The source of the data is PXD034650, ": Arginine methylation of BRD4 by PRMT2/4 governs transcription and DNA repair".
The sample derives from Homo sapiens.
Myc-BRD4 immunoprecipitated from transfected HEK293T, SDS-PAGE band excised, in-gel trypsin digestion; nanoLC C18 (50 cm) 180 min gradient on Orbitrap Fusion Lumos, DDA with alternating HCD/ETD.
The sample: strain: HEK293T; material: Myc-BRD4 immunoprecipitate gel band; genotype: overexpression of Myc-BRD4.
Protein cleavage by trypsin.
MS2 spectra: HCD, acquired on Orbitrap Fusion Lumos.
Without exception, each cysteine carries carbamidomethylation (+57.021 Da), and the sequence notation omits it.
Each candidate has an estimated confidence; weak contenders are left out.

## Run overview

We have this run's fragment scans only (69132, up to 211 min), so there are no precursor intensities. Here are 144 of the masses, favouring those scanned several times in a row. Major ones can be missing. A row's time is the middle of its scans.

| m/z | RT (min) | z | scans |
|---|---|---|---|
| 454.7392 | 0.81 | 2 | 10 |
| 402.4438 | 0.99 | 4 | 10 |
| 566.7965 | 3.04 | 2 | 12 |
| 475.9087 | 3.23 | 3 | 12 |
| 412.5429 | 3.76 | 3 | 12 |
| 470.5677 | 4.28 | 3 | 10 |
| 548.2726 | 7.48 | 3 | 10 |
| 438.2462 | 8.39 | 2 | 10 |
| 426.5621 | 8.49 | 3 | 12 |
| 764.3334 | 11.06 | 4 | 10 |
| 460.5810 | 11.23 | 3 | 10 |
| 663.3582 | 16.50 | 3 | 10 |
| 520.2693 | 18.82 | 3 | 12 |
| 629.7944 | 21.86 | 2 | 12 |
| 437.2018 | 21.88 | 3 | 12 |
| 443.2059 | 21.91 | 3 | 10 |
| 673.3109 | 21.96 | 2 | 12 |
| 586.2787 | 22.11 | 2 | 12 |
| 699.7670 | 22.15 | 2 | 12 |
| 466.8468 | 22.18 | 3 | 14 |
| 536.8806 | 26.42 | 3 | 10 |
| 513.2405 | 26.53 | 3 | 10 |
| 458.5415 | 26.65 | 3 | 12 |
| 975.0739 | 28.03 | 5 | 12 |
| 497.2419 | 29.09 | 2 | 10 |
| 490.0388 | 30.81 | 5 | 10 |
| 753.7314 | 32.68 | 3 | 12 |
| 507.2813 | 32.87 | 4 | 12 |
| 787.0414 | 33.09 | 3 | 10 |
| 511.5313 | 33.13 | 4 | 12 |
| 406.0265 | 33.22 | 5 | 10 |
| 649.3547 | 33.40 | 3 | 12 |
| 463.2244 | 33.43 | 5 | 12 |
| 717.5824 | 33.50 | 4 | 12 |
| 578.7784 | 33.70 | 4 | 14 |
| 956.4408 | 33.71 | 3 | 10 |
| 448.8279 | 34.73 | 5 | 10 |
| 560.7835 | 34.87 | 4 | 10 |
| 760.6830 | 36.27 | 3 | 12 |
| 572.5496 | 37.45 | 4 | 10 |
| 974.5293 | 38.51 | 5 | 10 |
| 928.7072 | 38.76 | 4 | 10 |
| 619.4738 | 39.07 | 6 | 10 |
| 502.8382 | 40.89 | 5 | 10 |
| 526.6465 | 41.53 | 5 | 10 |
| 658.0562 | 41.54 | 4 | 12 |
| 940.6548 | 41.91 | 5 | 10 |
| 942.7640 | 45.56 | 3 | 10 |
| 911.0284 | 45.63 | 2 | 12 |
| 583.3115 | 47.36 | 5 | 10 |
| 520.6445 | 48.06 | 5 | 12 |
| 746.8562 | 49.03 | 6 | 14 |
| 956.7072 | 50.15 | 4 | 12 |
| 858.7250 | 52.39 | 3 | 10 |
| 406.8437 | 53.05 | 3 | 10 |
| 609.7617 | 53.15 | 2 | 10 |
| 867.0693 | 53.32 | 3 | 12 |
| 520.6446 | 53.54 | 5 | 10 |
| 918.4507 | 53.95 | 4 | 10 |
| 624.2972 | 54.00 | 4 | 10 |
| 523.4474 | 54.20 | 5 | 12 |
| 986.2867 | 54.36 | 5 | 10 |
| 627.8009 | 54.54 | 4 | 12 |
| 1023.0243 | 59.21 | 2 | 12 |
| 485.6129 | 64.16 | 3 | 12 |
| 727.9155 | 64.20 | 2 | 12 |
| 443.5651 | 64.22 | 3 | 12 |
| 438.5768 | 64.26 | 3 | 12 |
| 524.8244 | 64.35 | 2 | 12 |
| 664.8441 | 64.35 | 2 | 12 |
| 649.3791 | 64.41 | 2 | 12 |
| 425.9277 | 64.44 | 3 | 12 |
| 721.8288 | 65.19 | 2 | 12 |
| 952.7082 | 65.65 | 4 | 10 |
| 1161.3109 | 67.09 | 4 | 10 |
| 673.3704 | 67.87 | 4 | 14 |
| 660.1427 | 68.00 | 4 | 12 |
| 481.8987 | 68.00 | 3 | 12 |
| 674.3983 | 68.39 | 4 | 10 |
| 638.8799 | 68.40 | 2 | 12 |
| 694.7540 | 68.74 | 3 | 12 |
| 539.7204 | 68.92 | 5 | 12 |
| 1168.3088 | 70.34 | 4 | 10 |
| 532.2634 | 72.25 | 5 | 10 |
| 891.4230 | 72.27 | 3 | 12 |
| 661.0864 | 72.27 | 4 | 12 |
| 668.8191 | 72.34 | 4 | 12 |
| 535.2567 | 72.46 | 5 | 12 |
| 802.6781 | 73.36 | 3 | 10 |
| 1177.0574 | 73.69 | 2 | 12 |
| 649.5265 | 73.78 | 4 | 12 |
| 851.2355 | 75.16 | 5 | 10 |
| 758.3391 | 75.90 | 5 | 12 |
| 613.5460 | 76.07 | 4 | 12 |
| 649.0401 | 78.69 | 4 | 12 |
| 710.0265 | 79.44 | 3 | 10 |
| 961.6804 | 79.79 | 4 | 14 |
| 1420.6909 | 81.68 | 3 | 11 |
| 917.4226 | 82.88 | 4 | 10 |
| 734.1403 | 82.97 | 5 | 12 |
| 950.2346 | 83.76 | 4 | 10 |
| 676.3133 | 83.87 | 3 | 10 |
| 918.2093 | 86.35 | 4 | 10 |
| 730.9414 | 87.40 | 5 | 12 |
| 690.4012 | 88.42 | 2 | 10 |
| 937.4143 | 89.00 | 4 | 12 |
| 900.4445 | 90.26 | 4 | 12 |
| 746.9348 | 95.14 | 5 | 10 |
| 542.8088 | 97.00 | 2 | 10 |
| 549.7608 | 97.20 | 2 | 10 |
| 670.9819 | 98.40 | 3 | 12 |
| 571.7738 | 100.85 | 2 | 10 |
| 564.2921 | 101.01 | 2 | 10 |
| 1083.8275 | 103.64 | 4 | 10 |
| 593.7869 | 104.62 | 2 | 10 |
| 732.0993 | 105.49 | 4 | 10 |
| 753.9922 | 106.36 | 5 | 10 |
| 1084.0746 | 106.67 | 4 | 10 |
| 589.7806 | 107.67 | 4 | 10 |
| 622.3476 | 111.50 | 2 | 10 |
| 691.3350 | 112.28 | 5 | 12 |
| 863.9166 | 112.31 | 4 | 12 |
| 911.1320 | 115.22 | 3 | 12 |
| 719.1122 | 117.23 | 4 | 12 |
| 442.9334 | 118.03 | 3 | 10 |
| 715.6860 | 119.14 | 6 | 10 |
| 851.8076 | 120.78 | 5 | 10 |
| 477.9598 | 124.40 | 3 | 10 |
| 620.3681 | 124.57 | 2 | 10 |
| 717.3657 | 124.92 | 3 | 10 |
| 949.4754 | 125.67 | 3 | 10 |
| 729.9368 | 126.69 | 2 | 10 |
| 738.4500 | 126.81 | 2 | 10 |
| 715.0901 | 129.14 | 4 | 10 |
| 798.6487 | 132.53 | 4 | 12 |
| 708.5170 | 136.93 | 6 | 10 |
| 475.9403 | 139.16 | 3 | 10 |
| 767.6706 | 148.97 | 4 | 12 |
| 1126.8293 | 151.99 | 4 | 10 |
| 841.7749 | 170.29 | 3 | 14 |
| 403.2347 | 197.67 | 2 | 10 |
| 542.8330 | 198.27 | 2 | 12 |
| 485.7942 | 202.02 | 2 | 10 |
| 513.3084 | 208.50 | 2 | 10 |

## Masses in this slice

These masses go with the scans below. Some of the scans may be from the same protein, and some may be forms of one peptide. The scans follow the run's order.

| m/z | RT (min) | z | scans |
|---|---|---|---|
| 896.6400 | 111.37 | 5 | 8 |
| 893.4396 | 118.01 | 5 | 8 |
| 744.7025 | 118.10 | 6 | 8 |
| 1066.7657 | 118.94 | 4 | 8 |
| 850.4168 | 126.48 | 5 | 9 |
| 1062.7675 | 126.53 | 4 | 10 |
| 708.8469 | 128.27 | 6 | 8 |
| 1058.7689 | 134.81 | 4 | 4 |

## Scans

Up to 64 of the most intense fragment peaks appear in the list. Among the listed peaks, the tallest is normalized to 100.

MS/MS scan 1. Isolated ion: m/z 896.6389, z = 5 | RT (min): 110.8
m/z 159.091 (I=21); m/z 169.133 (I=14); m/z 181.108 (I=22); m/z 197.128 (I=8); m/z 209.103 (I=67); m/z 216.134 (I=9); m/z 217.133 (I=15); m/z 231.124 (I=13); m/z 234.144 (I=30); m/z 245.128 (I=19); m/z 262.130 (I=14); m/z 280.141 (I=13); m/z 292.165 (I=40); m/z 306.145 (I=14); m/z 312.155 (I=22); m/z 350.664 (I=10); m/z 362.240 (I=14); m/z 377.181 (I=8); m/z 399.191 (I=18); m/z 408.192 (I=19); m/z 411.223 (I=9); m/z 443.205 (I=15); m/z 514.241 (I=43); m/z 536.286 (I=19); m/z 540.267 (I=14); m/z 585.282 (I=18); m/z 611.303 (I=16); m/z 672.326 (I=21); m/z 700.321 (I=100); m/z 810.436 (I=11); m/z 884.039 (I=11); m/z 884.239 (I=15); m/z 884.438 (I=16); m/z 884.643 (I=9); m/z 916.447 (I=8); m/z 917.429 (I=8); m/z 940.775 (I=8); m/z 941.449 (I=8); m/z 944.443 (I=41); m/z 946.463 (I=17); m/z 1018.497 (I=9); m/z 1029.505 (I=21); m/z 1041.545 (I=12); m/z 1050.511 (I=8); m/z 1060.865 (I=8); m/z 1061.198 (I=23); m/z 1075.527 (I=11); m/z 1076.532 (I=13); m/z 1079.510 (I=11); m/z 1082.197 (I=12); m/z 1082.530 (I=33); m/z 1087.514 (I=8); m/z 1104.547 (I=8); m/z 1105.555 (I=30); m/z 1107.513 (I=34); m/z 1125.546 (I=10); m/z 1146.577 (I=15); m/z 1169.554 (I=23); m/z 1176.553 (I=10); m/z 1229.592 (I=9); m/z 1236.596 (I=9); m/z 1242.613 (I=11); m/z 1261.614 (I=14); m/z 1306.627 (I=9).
Interpreted peaks: 234.144 is y2 | 362.240 is y3 | 810.436 is y7 | 1169.554 is y10 | 585.282 is y10++ | 1082.197 is y28+++ | 209.103 is b2 | 280.141 is b3 | 443.205 is b4 | 514.241 is b5 | 700.321 is b6 | 350.664 is b6++ | 399.191 is b7++ | 944.443 is b8 | 1107.513 is b9 | 216.134 is y2-H2O | 1105.555 is y10-CH4SO | 1242.613 is y11-CH4SO | 262.130 is b3-H2O | 181.108 is a2 | 672.326 is a6 | 916.447 is a8 | 1079.510 is a9 | 169.133 is internal PV-CO | 197.128 is internal PV | 217.133 is internal PF-CO | 245.128 is internal PF | 292.165 is internal YK | 306.145 is internal AAY | 312.155 is internal PVD | 377.181 is internal AAYA | 408.192 is internal PFY | 411.223 is internal PVDV | 536.286 is internal PFYK | 540.267 is internal PVDVE | 611.303 is internal PVDVEA | 159.091 is Imm-W | 1082.530 is y28+++ iso1
Proposed sequence: HAAYAWPFYKPVDVEALGLHDYCDIIKHPM(ox)DM(ox)STIKSK, fairly high, 90%
From: Bromodomain-containing protein 4 (BRD4, O60885)

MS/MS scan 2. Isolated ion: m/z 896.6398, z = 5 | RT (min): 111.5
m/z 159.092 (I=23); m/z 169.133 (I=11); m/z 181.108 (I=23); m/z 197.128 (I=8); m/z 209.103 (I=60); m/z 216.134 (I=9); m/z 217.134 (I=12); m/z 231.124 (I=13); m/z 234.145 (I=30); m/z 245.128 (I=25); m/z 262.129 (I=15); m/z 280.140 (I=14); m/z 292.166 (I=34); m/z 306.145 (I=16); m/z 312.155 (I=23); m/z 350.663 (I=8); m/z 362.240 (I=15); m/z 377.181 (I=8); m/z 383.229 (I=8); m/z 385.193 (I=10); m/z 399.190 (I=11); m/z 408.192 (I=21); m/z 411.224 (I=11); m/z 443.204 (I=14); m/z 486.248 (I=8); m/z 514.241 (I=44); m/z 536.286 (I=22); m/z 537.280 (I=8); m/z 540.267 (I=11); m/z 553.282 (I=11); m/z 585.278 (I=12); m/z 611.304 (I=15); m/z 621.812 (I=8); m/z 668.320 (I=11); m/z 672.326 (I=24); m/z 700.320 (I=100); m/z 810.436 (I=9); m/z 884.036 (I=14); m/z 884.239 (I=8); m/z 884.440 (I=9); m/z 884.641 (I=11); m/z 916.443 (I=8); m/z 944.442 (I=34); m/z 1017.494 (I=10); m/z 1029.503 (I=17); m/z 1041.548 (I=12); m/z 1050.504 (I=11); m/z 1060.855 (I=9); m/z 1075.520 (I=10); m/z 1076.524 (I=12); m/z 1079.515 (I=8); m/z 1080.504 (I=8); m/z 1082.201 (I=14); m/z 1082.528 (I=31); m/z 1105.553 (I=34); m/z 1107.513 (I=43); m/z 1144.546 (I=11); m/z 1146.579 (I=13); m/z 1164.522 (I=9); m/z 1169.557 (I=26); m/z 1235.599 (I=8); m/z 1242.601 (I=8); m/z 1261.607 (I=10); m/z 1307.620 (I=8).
The same precursor as scan 1. Shared peaks include scan 1's b8, b9, y2, y3, y7, y10, y10++ and y28+++.
Interpreted peaks: 234.145 is y2 | 362.240 is y3 | 810.436 is y7 | 1169.557 is y10 | 585.278 is y10++ | 1082.201 is y28+++ | 209.103 is b2 | 280.140 is b3 | 443.204 is b4 | 514.241 is b5 | 700.320 is b6 | 350.663 is b6++ | 399.190 is b7++ | 944.442 is b8 | 1107.513 is b9 | 1235.599 is b10 | 216.134 is y2-H2O | 1105.553 is y10-CH4SO | 553.282 is y10-CH4SO++ | 262.129 is b3-H2O | 181.108 is a2 | 486.248 is a5 | 672.326 is a6 | 916.443 is a8 | 1079.515 is a9 | 169.133 is internal PV-CO | 197.128 is internal PV | 217.134 is internal PF-CO | 245.128 is internal PF | 292.166 is internal YK | 306.145 is internal AAY | 312.155 is internal PVD | 377.181 is internal AAYA | 408.192 is internal PFY | 411.224 is internal PVDV | 536.286 is internal PFYK | 540.267 is internal PVDVE | 611.304 is internal PVDVEA | 159.092 is Imm-W | 1082.528 is y28+++ iso1
Proposed sequence: HAAYAWPFYKPVDVEALGLHDYCDIIKHPM(ox)DM(ox)STIKSK, fairly high, 90%
From: Bromodomain-containing protein 4 (BRD4, O60885)

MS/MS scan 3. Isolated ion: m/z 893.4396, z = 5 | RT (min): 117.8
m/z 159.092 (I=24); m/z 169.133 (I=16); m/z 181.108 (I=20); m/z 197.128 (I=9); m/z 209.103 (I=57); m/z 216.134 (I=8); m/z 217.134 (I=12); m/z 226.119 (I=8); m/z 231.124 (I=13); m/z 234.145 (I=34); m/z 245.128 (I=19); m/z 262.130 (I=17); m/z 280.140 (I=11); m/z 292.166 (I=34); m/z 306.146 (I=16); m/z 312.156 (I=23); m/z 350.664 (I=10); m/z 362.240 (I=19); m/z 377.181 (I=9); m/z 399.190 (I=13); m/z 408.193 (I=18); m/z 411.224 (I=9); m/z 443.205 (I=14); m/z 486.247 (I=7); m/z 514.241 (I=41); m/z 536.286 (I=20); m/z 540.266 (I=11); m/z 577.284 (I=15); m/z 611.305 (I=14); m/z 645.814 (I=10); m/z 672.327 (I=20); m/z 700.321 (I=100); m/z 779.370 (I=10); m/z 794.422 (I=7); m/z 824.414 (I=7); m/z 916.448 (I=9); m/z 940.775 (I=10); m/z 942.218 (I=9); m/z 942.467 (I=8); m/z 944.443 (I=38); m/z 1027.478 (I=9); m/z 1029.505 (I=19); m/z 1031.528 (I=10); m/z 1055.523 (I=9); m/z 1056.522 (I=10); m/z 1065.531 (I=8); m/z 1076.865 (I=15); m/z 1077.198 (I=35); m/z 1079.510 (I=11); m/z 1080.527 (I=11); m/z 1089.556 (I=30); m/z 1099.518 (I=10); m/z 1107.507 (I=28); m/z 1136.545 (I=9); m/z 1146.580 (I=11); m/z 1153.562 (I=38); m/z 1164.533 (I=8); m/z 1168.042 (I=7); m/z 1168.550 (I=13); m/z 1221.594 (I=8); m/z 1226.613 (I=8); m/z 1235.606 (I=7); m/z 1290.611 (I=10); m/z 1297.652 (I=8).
Relative to scan 1, the neutral mass is about 16.00 Da lighter. Shared peaks include that scan's b5, b6, b6++, b7++, b8, b9, y2 and y3. Shifted by that mass, divided by the ion's charge: scan 1's y10 to 1153.562, y10++ to 577.284, y28+++ to 1076.865.
Interpreted peaks: 234.145 is y2 | 362.240 is y3 | 1153.562 is y10 | 577.284 is y10++ | 1290.611 is y11 | 645.814 is y11++ | 1099.518 is y18++ | 1168.042 is y19++ | 1076.865 is y28+++ | 209.103 is b2 | 280.140 is b3 | 443.205 is b4 | 514.241 is b5 | 700.321 is b6 | 350.664 is b6++ | 399.190 is b7++ | 944.443 is b8 | 1107.507 is b9 | 1235.606 is b10 | 216.134 is y2-H2O | 1089.556 is y10-CH4SO | 1226.613 is y11-CH4SO | 262.130 is b3-H2O | 779.370 is b7-H2O | 181.108 is a2 | 486.247 is a5 | 672.327 is a6 | 916.448 is a8 | 1079.510 is a9 | 169.133 is internal PV-CO | 197.128 is internal PV | 217.134 is internal PF-CO | 245.128 is internal PF | 292.166 is internal YK | 306.146 is internal AAY | 312.156 is internal PVD | 377.181 is internal AAYA | 408.193 is internal PFY | 411.224 is internal PVDV | 536.286 is internal PFYK | 540.266 is internal PVDVE | 611.305 is internal PVDVEA | 159.092 is Imm-W | 1077.198 is y28+++ iso1 | 1168.550 is y19++ iso1
Proposed sequence: HAAYAWPFYKPVDVEALGLHDYCDIIKHPMDM(ox)STIKSK, low, 60%; alternatively HAAYAWPFYKPVDVEALGLHDYCDIIKHPM(ox)DMSTIKSK, very low, 25%
From: Bromodomain-containing protein 4 (BRD4, O60885)

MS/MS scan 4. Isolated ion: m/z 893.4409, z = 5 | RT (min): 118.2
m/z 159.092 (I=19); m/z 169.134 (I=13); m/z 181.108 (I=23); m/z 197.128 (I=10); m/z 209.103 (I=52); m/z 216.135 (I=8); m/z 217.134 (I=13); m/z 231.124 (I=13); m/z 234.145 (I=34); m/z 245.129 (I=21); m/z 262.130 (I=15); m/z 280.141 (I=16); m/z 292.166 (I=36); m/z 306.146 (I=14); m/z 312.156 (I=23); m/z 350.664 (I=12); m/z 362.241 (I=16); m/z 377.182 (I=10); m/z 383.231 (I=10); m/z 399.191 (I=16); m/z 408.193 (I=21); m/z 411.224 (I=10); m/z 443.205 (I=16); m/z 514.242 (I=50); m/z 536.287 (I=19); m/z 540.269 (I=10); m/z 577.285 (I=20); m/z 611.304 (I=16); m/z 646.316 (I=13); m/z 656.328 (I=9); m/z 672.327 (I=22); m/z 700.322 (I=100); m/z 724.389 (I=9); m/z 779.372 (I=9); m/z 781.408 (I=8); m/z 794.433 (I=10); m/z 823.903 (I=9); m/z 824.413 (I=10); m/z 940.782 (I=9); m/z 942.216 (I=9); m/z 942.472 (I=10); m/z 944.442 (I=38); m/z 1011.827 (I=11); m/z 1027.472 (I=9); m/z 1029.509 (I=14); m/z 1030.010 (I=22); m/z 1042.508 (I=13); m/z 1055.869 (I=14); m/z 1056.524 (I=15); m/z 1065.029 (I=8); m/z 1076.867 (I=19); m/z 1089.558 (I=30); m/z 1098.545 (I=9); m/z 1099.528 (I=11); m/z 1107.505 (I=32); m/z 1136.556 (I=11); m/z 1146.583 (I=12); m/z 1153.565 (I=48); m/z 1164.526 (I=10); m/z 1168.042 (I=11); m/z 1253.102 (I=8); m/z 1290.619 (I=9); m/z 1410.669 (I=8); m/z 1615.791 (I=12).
Compared with scan 1, the neutral mass is about 15.99 Da lighter. The peaks in common include that scan's b5, b6, b6++, b7++, b8, b9, y2 and y3. Moved by the same mass, divided by the ion's charge: that scan's y10 to 1153.565, y10++ to 577.285, y28+++ to 1076.867.
Interpreted peaks: 234.145 is y2 | 362.241 is y3 | 1153.565 is y10 | 577.285 is y10++ | 1290.619 is y11 | 1099.528 is y18++ | 1168.042 is y19++ | 1253.102 is y21++ | 1076.867 is y28+++ | 209.103 is b2 | 280.141 is b3 | 443.205 is b4 | 514.242 is b5 | 700.322 is b6 | 350.664 is b6++ | 399.191 is b7++ | 944.442 is b8 | 1107.505 is b9 | 1136.556 is b29+++ | 1410.669 is b36+++ | 216.135 is y2-H2O | 1089.558 is y10-CH4SO | 262.130 is b3-H2O | 779.372 is b7-H2O | 181.108 is a2 | 672.327 is a6 | 169.134 is internal PV-CO | 197.128 is internal PV | 217.134 is internal PF-CO | 245.129 is internal PF | 292.166 is internal YK | 306.146 is internal AAY | 312.156 is internal PVD | 377.182 is internal AAYA | 408.193 is internal PFY | 411.224 is internal PVDV | 536.287 is internal PFYK | 540.269 is internal PVDVE | 611.304 is internal PVDVEA | 159.092 is Imm-W
Proposed sequence: HAAYAWPFYKPVDVEALGLHDYCDIIKHPM(ox)DMSTIKSK, low, 60%; alternatively HAAYAWPFYKPVDVEALGLHDYCDIIKHPMDM(ox)STIKSK, very low, 25%
From: Bromodomain-containing protein 4 (BRD4, O60885)

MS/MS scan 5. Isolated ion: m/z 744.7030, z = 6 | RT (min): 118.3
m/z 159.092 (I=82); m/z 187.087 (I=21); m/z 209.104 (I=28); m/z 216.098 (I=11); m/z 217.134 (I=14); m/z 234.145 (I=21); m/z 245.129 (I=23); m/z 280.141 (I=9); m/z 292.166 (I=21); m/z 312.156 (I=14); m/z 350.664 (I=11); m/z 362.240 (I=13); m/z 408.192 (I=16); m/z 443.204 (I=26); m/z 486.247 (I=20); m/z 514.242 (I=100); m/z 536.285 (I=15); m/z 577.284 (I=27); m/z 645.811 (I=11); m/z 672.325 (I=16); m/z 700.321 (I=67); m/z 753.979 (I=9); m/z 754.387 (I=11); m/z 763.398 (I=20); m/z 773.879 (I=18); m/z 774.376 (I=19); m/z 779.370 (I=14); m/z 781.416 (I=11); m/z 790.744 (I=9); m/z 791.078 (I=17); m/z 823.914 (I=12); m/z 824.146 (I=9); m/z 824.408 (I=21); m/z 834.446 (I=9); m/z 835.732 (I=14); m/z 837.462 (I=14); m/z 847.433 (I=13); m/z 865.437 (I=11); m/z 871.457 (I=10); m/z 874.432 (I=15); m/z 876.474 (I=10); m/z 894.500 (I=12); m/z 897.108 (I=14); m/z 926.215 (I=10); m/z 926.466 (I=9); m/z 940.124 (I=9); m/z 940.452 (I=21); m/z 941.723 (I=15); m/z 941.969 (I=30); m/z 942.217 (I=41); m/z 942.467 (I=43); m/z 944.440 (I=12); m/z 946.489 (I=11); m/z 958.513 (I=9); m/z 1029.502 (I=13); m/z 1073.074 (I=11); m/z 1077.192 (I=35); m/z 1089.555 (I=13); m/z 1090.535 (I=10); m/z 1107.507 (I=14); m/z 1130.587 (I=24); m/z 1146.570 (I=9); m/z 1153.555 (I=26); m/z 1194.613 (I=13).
Against scan 1, the neutral mass is about 15.98 Da lighter. The peaks in common include that scan's b4, b5, b6, b6++, b8, b9, y2 and y3. Moved by the same mass, divided by the ion's charge: scan 1's y10 to 1153.555, y10++ to 577.284.
Interpreted peaks: 234.145 is y2 | 362.240 is y3 | 1153.555 is y10 | 577.284 is y10++ | 645.811 is y11++ | 835.732 is y21+++ | 897.108 is y23+++ | 940.124 is y24+++ | 209.104 is b2 | 280.141 is b3 | 443.204 is b4 | 514.242 is b5 | 700.321 is b6 | 350.664 is b6++ | 944.440 is b8 | 1107.507 is b9 | 773.879 is b13++ | 1089.555 is y10-CH4SO | 871.457 is y15-H2O++ | 779.370 is b7-H2O | 486.247 is a5 | 672.325 is a6 | 217.134 is internal PF-CO | 245.129 is internal PF | 292.166 is internal YK | 312.156 is internal PVD | 408.192 is internal PFY | 536.285 is internal PFYK | 159.092 is Imm-W | 774.376 is b13++ iso1 | 940.452 is y24+++ iso1
Proposed sequence: HAAYAWPFYKPVDVEALGLHDYCDIIKHPMDM(ox)STIKSK, low, 50%; alternatively HAAYAWPFYKPVDVEALGLHDYCDIIKHPM(ox)DMSTIKSK, low, 40%
From: Bromodomain-containing protein 4 (BRD4, O60885)

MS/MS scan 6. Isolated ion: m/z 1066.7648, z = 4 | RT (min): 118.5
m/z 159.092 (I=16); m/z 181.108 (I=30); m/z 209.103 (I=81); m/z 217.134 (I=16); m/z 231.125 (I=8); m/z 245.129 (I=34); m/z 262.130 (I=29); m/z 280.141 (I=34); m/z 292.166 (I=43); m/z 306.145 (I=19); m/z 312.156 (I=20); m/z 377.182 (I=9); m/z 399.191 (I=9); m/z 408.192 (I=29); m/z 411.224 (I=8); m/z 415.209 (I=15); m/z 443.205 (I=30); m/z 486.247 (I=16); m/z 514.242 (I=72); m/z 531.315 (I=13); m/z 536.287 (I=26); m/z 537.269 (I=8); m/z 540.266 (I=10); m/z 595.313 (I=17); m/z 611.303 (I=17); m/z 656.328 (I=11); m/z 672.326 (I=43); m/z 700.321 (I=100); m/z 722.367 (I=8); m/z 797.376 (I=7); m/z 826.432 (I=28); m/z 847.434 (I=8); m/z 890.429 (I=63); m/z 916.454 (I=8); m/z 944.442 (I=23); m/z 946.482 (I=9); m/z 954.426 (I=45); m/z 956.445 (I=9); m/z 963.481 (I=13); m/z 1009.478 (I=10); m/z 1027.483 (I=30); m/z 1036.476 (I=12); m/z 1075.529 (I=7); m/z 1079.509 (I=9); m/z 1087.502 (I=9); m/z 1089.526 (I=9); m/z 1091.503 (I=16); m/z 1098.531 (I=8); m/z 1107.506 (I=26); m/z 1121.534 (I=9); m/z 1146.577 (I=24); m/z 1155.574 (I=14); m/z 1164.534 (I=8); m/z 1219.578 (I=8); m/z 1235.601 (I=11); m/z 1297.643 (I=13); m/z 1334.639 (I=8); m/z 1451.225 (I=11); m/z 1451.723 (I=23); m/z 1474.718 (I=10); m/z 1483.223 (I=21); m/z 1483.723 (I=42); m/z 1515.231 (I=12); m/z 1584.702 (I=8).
Compared with scan 1, this peptide measures about 215.13 Da lighter. Recurring here: scan 1's b2, b3, b4, b5, b6, b7++, b8 and b9. Moved by the same mass: that scan's y7 to 595.313 (y5 here), y10 to 954.426 (y8 here).
Interpreted peaks: 595.313 is y5 | 954.426 is y8 | 1219.578 is y10 | 1515.231 is y26++ | 209.103 is b2 | 280.141 is b3 | 443.205 is b4 | 514.242 is b5 | 700.321 is b6 | 797.376 is b7 | 399.191 is b7++ | 944.442 is b8 | 1107.506 is b9 | 1235.601 is b10 | 531.315 is y5-CH4SO | 890.429 is y8-CH4SO | 1027.483 is y9-CH4SO | 1483.223 is y26-CH4SO++ | 262.130 is b3-H2O | 181.108 is a2 | 415.209 is a4 | 486.247 is a5 | 672.326 is a6 | 916.454 is a8 | 1079.509 is a9 | 217.134 is internal PF-CO | 245.129 is internal PF | 292.166 is internal YK | 306.145 is internal AAY | 312.156 is internal PVD | 377.182 is internal AAYA | 408.192 is internal PFY | 411.224 is internal PVDV | 536.287 is internal PFYK | 540.266 is internal PVDVE | 611.303 is internal PVDVEA | 159.092 is Imm-W | 1483.723 is y26-CH4SO++ iso1
Proposed sequence: HAAYAWPFYKPVDVEALGLHDYCDIIKHPM(ox)DM(ox)STIK, fairly high, 90%
From: Bromodomain-containing protein 4 (BRD4, O60885)

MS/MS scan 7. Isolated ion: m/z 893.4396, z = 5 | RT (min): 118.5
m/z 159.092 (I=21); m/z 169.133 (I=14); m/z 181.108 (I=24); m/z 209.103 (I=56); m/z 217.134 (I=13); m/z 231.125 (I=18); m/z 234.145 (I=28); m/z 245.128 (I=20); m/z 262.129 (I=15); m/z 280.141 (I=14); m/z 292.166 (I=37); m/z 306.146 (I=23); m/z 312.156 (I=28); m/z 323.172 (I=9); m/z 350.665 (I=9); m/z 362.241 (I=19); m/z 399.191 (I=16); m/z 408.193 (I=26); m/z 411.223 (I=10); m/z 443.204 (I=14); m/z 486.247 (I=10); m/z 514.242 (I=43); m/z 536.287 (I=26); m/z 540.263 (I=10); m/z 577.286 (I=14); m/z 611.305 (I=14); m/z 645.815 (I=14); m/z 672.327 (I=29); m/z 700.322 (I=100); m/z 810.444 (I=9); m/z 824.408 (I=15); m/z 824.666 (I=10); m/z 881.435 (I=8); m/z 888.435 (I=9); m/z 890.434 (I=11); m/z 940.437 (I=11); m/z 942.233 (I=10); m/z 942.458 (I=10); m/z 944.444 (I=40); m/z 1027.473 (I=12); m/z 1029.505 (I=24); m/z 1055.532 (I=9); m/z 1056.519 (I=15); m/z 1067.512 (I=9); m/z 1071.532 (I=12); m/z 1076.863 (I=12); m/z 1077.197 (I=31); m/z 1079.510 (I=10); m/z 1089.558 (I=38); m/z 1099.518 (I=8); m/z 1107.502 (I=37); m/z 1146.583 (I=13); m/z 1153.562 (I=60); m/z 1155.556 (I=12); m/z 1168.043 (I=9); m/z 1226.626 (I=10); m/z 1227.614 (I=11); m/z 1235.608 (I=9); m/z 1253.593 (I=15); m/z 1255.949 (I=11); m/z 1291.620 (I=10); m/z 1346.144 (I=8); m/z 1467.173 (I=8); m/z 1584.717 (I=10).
Compared with scan 1, this peptide measures about 16.00 Da lighter. Recurring here: scan 1's b6, b6++, b7++, b8, b9, y2, y3 and y7. Moved by the same mass, divided by the ion's charge: that scan's y10 to 1153.562, y10++ to 577.286, y28+++ to 1076.863.
Interpreted peaks: 234.145 is y2 | 362.241 is y3 | 810.444 is y7 | 1056.519 is y9 | 1153.562 is y10 | 577.286 is y10++ | 645.815 is y11++ | 1099.518 is y18++ | 1168.043 is y19++ | 1076.863 is y28+++ | 209.103 is b2 | 280.141 is b3 | 443.204 is b4 | 514.242 is b5 | 700.322 is b6 | 350.665 is b6++ | 399.191 is b7++ | 944.444 is b8 | 1107.502 is b9 | 1235.608 is b10 | 940.437 is b24+++ | 1089.558 is y10-CH4SO | 1226.626 is y11-CH4SO | 262.129 is b3-H2O | 181.108 is a2 | 486.247 is a5 | 672.327 is a6 | 1079.510 is a9 | 217.134 is internal PF-CO | 245.128 is internal PF | 292.166 is internal YK | 306.146 is internal AAY | 312.156 is internal PVD | 408.193 is internal PFY | 411.223 is internal PVDV | 536.287 is internal PFYK | 611.305 is internal PVDVEA | 159.092 is Imm-W | 1077.197 is y28+++ iso1
Proposed sequence: HAAYAWPFYKPVDVEALGLHDYCDIIKHPMDM(ox)STIKSK, fairly high, 85%
From: Bromodomain-containing protein 4 (BRD4, O60885)

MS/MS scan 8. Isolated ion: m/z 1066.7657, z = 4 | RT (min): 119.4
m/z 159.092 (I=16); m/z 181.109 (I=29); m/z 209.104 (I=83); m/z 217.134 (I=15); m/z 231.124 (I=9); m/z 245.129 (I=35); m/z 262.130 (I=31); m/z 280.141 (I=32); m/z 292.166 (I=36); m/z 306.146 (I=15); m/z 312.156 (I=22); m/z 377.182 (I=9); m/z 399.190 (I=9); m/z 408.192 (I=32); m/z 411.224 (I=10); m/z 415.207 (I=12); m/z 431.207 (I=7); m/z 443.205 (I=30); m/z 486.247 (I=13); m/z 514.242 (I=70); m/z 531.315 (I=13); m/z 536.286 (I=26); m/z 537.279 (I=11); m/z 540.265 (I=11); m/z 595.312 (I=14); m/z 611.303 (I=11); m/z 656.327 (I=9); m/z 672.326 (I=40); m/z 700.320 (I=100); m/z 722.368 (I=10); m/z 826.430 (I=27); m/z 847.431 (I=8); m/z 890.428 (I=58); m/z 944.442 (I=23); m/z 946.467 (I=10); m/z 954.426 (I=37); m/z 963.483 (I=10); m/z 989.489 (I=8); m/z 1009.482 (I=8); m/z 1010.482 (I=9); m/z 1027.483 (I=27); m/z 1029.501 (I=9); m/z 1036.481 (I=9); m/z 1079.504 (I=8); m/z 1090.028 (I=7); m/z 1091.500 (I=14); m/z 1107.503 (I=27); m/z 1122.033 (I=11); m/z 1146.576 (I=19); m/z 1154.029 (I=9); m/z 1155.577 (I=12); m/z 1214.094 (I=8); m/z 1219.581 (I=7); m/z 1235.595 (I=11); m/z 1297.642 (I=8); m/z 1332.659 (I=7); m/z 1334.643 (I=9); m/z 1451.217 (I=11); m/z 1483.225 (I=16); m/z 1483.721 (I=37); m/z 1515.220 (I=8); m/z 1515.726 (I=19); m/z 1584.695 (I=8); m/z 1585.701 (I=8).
Same precursor as scan 6. The peaks in common include that scan's b7++, b8, b9, b10, y5, y8, y10 and y26++.
Interpreted peaks: 595.312 is y5 | 954.426 is y8 | 1219.581 is y10 | 1515.220 is y26++ | 1010.482 is y26+++ | 209.104 is b2 | 280.141 is b3 | 443.205 is b4 | 514.242 is b5 | 700.320 is b6 | 399.190 is b7++ | 944.442 is b8 | 1107.503 is b9 | 1235.595 is b10 | 1332.659 is b11 | 531.315 is y5-CH4SO | 890.428 is y8-CH4SO | 1027.483 is y9-CH4SO | 1155.577 is y10-CH4SO | 1483.225 is y26-CH4SO++ | 262.130 is b3-H2O | 181.109 is a2 | 415.207 is a4 | 486.247 is a5 | 672.326 is a6 | 1079.504 is a9 | 217.134 is internal PF-CO | 245.129 is internal PF | 292.166 is internal YK | 306.146 is internal AAY | 312.156 is internal PVD | 377.182 is internal AAYA | 408.192 is internal PFY | 411.224 is internal PVDV | 431.207 is internal WPF | 536.286 is internal PFYK | 540.265 is internal PVDVE | 611.303 is internal PVDVEA | 159.092 is Imm-W | 1483.721 is y26-CH4SO++ iso1 | 1515.726 is y26++ iso1
Proposed sequence: HAAYAWPFYKPVDVEALGLHDYCDIIKHPM(ox)DM(ox)STIK, fairly high, 90%
From: Bromodomain-containing protein 4 (BRD4, O60885)

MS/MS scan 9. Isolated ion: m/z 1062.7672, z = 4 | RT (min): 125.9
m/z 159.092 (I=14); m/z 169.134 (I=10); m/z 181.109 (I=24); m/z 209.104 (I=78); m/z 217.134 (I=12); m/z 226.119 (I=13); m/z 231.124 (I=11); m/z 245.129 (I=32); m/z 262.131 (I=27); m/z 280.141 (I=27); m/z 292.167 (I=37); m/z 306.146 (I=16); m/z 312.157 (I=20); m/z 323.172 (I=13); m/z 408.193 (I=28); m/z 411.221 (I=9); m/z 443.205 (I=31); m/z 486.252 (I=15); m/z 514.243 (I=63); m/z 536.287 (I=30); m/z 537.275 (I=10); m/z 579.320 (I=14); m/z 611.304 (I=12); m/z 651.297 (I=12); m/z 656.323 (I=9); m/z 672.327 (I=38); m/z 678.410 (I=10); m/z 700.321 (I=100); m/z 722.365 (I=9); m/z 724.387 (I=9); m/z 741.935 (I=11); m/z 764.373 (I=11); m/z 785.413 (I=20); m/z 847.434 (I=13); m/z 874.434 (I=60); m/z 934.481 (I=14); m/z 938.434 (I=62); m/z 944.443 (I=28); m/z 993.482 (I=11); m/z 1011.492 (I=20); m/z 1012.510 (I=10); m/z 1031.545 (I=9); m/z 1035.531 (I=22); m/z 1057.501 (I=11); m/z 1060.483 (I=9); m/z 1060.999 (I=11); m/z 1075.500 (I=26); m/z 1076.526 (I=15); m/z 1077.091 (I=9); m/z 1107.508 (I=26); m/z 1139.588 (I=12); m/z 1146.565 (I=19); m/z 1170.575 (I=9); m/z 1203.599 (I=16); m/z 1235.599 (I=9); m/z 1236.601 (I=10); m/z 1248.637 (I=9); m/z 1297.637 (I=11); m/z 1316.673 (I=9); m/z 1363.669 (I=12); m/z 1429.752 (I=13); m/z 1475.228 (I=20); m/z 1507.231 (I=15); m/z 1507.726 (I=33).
Compared with scan 6, this peptide measures about 15.99 Da lighter. Recurring here: scan 6's b2, b3, b4, b5, b6, b8, b9 and b10. Moved by the same mass, divided by the ion's charge: scan 6's y5 to 579.320, y8 to 938.434, y10 to 1203.599, y26++ to 1507.231.
Interpreted peaks: 579.320 is y5 | 938.434 is y8 | 1075.500 is y9 | 1203.599 is y10 | 1316.673 is y11 | 1429.752 is y12 | 1060.483 is y17++ | 1507.231 is y26++ | 209.104 is b2 | 280.141 is b3 | 443.205 is b4 | 514.243 is b5 | 700.321 is b6 | 944.443 is b8 | 1107.508 is b9 | 1235.599 is b10 | 874.434 is y8-CH4SO | 1011.492 is y9-CH4SO | 1139.588 is y10-CH4SO | 1475.228 is y26-CH4SO++ | 262.131 is b3-H2O | 181.109 is a2 | 672.327 is a6 | 217.134 is internal PF-CO | 245.129 is internal PF | 292.167 is internal YK | 306.146 is internal AAY | 312.157 is internal PVD | 408.193 is internal PFY | 536.287 is internal PFYK | 611.304 is internal PVDVEA | 159.092 is Imm-W | 1236.601 is b10 iso1 | 1507.726 is y26++ iso1
Proposed sequence: HAAYAWPFYKPVDVEALGLHDYCDIIKHPM(ox)DMSTIK, medium, 80%; alternatively HAAYAWPFYKPVDVEALGLHDYCDIIKHPMDM(ox)STIK, very low, 10%
From: Bromodomain-containing protein 4 (BRD4, O60885)

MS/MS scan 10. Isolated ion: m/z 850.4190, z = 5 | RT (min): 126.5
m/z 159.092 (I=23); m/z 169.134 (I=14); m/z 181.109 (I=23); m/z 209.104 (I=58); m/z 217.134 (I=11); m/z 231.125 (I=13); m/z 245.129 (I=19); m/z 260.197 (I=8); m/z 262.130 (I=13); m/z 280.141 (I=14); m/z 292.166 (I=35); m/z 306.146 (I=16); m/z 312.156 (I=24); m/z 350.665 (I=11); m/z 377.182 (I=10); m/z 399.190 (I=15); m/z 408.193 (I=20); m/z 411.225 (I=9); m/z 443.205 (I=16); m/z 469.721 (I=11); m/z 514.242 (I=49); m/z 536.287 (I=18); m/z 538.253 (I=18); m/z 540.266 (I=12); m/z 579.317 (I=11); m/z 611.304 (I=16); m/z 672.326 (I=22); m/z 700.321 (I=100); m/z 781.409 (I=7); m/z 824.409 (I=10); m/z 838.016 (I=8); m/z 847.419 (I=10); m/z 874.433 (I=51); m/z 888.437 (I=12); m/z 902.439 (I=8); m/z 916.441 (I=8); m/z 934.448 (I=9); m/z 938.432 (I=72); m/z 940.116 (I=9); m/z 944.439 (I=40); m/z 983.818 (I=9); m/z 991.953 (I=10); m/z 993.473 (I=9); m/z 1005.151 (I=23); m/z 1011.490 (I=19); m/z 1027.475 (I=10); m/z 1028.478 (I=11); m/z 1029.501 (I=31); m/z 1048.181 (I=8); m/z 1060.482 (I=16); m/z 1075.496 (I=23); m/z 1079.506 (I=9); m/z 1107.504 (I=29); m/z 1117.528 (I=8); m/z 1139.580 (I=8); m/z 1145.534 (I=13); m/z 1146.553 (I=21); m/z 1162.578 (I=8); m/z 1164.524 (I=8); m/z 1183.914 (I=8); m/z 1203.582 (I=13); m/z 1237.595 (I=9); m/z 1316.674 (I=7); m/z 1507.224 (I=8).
Against scan 6, the neutral mass is about 15.97 Da lighter. Recurring here: scan 6's b2, b3, b4, b5, b6, b7++, b8 and b9. Moved by the same mass, divided by the ion's charge: scan 6's y10 to 1203.582, y26++ to 1507.224.
Interpreted peaks: 260.197 is y2 | 579.317 is y5 | 938.432 is y8 | 469.721 is y8++ | 1075.496 is y9 | 538.253 is y9++ | 1203.582 is y10 | 1316.674 is y11 | 934.448 is y15++ | 991.953 is y16++ | 1060.482 is y17++ | 1145.534 is y19++ | 1237.595 is y21++ | 1507.224 is y26++ | 1005.151 is y26+++ | 209.104 is b2 | 280.141 is b3 | 443.205 is b4 | 514.242 is b5 | 700.321 is b6 | 350.665 is b6++ | 399.190 is b7++ | 944.439 is b8 | 1107.504 is b9 | 874.433 is y8-CH4SO | 1011.490 is y9-CH4SO | 902.439 is y15-CH4SO++ | 262.130 is b3-H2O | 181.109 is a2 | 672.326 is a6 | 1079.506 is a9 | 217.134 is internal PF-CO | 245.129 is internal PF | 292.166 is internal YK | 306.146 is internal AAY | 312.156 is internal PVD | 377.182 is internal AAYA | 408.193 is internal PFY | 411.225 is internal PVDV | 536.287 is internal PFYK | 540.266 is internal PVDVE | 611.304 is internal PVDVEA | 159.092 is Imm-W
Proposed sequence: HAAYAWPFYKPVDVEALGLHDYCDIIKHPM(ox)DMSTIK, fairly high, 90%; alternatively HAAYAWPFYKPVDVEALGLHDYCDIIKHPMDM(ox)STIK, very low, 5%
From: Bromodomain-containing protein 4 (BRD4, O60885)

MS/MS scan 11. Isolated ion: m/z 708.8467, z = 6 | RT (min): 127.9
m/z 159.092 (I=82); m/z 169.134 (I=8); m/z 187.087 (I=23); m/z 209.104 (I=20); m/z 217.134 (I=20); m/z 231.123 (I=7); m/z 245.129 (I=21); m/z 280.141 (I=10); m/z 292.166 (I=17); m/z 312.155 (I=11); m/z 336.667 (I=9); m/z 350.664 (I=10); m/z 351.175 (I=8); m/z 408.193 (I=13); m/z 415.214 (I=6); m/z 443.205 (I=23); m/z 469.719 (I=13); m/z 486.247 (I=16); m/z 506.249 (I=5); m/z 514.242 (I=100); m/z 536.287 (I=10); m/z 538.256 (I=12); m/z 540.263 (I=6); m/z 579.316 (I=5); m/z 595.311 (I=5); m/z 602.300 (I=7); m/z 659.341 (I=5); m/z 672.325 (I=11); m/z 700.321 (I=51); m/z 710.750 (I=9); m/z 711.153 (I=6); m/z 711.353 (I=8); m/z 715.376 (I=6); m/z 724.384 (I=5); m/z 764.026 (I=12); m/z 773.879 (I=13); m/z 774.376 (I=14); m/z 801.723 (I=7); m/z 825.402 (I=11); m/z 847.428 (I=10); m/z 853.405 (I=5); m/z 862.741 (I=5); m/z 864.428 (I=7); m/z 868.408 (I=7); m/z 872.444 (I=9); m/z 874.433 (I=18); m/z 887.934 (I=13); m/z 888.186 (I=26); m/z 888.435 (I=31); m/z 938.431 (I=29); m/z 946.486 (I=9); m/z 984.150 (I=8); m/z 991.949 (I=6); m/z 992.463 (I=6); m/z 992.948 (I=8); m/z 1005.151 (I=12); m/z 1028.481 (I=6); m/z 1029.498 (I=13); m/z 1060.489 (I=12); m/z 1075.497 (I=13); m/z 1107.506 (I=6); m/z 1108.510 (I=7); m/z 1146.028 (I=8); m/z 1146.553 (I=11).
The same neutral mass as scan 10, in a different charge state. Recurring here: scan 10's y5, y8, y8++, y9, y9++, y16++, y17++ and y26+++.
Interpreted peaks: 579.316 is y5 | 938.431 is y8 | 469.719 is y8++ | 1075.497 is y9 | 538.256 is y9++ | 602.300 is y10++ | 715.376 is y12++ | 991.949 is y16++ | 1060.489 is y17++ | 764.026 is y19+++ | 801.723 is y20+++ | 825.402 is y21+++ | 868.408 is y22+++ | 1005.151 is y26+++ | 209.104 is b2 | 280.141 is b3 | 443.205 is b4 | 514.242 is b5 | 700.321 is b6 | 350.664 is b6++ | 1107.506 is b9 | 773.879 is b13++ | 887.934 is b15++ | 874.433 is y8-CH4SO | 506.249 is y9-CH4SO++ | 1028.481 is y17-CH4SO++ | 1108.510 is y18-NH3++ | 486.247 is a5 | 672.325 is a6 | 217.134 is internal PF-CO | 245.129 is internal PF | 292.166 is internal YK | 312.155 is internal PVD | 408.193 is internal PFY | 536.287 is internal PFYK | 540.263 is internal PVDVE | 159.092 is Imm-W | 774.376 is b13++ iso1
Proposed sequence: HAAYAWPFYKPVDVEALGLHDYCDIIKHPM(ox)DMSTIK, low, 55%; alternatively HAAYAWPFYKPVDVEALGLHDYCDIIKHPMDM(ox)STIK, low, 45%
From: Bromodomain-containing protein 4 (BRD4, O60885)

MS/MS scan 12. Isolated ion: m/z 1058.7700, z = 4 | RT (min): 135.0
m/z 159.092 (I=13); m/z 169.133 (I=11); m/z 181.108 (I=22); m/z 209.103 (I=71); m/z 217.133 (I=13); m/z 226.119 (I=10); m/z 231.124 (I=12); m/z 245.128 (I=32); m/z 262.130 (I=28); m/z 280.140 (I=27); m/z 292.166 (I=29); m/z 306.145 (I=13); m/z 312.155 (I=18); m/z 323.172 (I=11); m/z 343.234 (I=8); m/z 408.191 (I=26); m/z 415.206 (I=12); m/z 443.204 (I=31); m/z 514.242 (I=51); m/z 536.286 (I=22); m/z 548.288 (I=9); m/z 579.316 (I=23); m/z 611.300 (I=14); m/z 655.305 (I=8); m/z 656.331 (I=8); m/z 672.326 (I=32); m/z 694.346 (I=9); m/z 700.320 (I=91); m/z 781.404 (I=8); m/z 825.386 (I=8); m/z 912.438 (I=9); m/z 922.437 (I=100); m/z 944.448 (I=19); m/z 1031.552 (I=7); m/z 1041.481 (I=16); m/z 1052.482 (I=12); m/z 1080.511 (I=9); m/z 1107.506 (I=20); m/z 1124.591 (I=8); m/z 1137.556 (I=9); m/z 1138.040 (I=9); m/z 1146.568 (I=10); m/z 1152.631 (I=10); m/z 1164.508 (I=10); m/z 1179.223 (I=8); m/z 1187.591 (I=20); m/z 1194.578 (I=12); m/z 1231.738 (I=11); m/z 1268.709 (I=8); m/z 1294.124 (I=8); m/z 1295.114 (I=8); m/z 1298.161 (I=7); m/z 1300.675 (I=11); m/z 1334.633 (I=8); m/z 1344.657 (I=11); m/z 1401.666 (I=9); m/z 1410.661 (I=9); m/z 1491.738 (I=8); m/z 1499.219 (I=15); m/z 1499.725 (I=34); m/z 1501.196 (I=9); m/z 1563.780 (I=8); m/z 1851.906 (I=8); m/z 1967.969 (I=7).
Against scan 10, this peptide measures about 16.01 Da lighter. Recurring here: that scan's b2, b3, b4, b5, b6, b8, b9 and y5. Moved by the same mass, divided by the ion's charge: that scan's y8 to 922.437, y10 to 1187.591, y11 to 1300.675, y17++ to 1052.482, y26++ to 1499.219.
Interpreted peaks: 579.316 is y5 | 694.346 is y6 | 825.386 is y7 | 922.437 is y8 | 1187.591 is y10 | 1300.675 is y11 | 1052.482 is y17++ | 1294.124 is y22++ | 1499.219 is y26++ | 209.103 is b2 | 280.140 is b3 | 443.204 is b4 | 514.242 is b5 | 700.320 is b6 | 944.448 is b8 | 1107.506 is b9 | 343.234 is y3-H2O | 1041.481 is y9-H2O | 1967.969 is y33-H2O++ | 262.130 is b3-H2O | 181.108 is a2 | 415.206 is a4 | 672.326 is a6 | 217.133 is internal PF-CO | 245.128 is internal PF | 292.166 is internal YK | 306.145 is internal AAY | 312.155 is internal PVD | 408.191 is internal PFY | 536.286 is internal PFYK | 611.300 is internal PVDVEA | 159.092 is Imm-W | 1499.725 is y26++ iso1
Proposed sequence: HAAYAWPFYKPVDVEALGLHDYCDIIKHPMDMSTIK, high, 99%
From: Bromodomain-containing protein 4 (BRD4, O60885)

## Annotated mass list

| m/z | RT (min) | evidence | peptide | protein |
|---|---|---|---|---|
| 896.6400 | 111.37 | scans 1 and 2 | HAAYAWPFYKPVDVEALGLHDYCDIIKHPM(ox)DM(ox)STIKSK | BRD4 |
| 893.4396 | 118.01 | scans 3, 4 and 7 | HAAYAWPFYKPVDVEALGLHDYCDIIKHPMDM(ox)STIKSK | BRD4 |
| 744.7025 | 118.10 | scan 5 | HAAYAWPFYKPVDVEALGLHDYCDIIKHPMDM(ox)STIKSK (site uncertain) | BRD4 |
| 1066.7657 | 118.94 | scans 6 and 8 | HAAYAWPFYKPVDVEALGLHDYCDIIKHPM(ox)DM(ox)STIK | BRD4 |
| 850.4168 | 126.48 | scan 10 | HAAYAWPFYKPVDVEALGLHDYCDIIKHPM(ox)DMSTIK (site uncertain) | BRD4 |
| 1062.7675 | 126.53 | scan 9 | HAAYAWPFYKPVDVEALGLHDYCDIIKHPM(ox)DMSTIK (site uncertain) | BRD4 |
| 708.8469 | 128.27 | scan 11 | HAAYAWPFYKPVDVEALGLHDYCDIIKHPM(ox)DMSTIK (site uncertain) | BRD4 |
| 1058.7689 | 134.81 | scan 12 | HAAYAWPFYKPVDVEALGLHDYCDIIKHPMDMSTIK | BRD4 |

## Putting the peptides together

- Scans 1, 2, 3, 4, 5, 6, 7, 8, 9, 10, 11 and 12: 2 peptides of Bromodomain-containing protein 4 (BRD4, O60885). These scans cover residues 369-406 of its 1362 residues.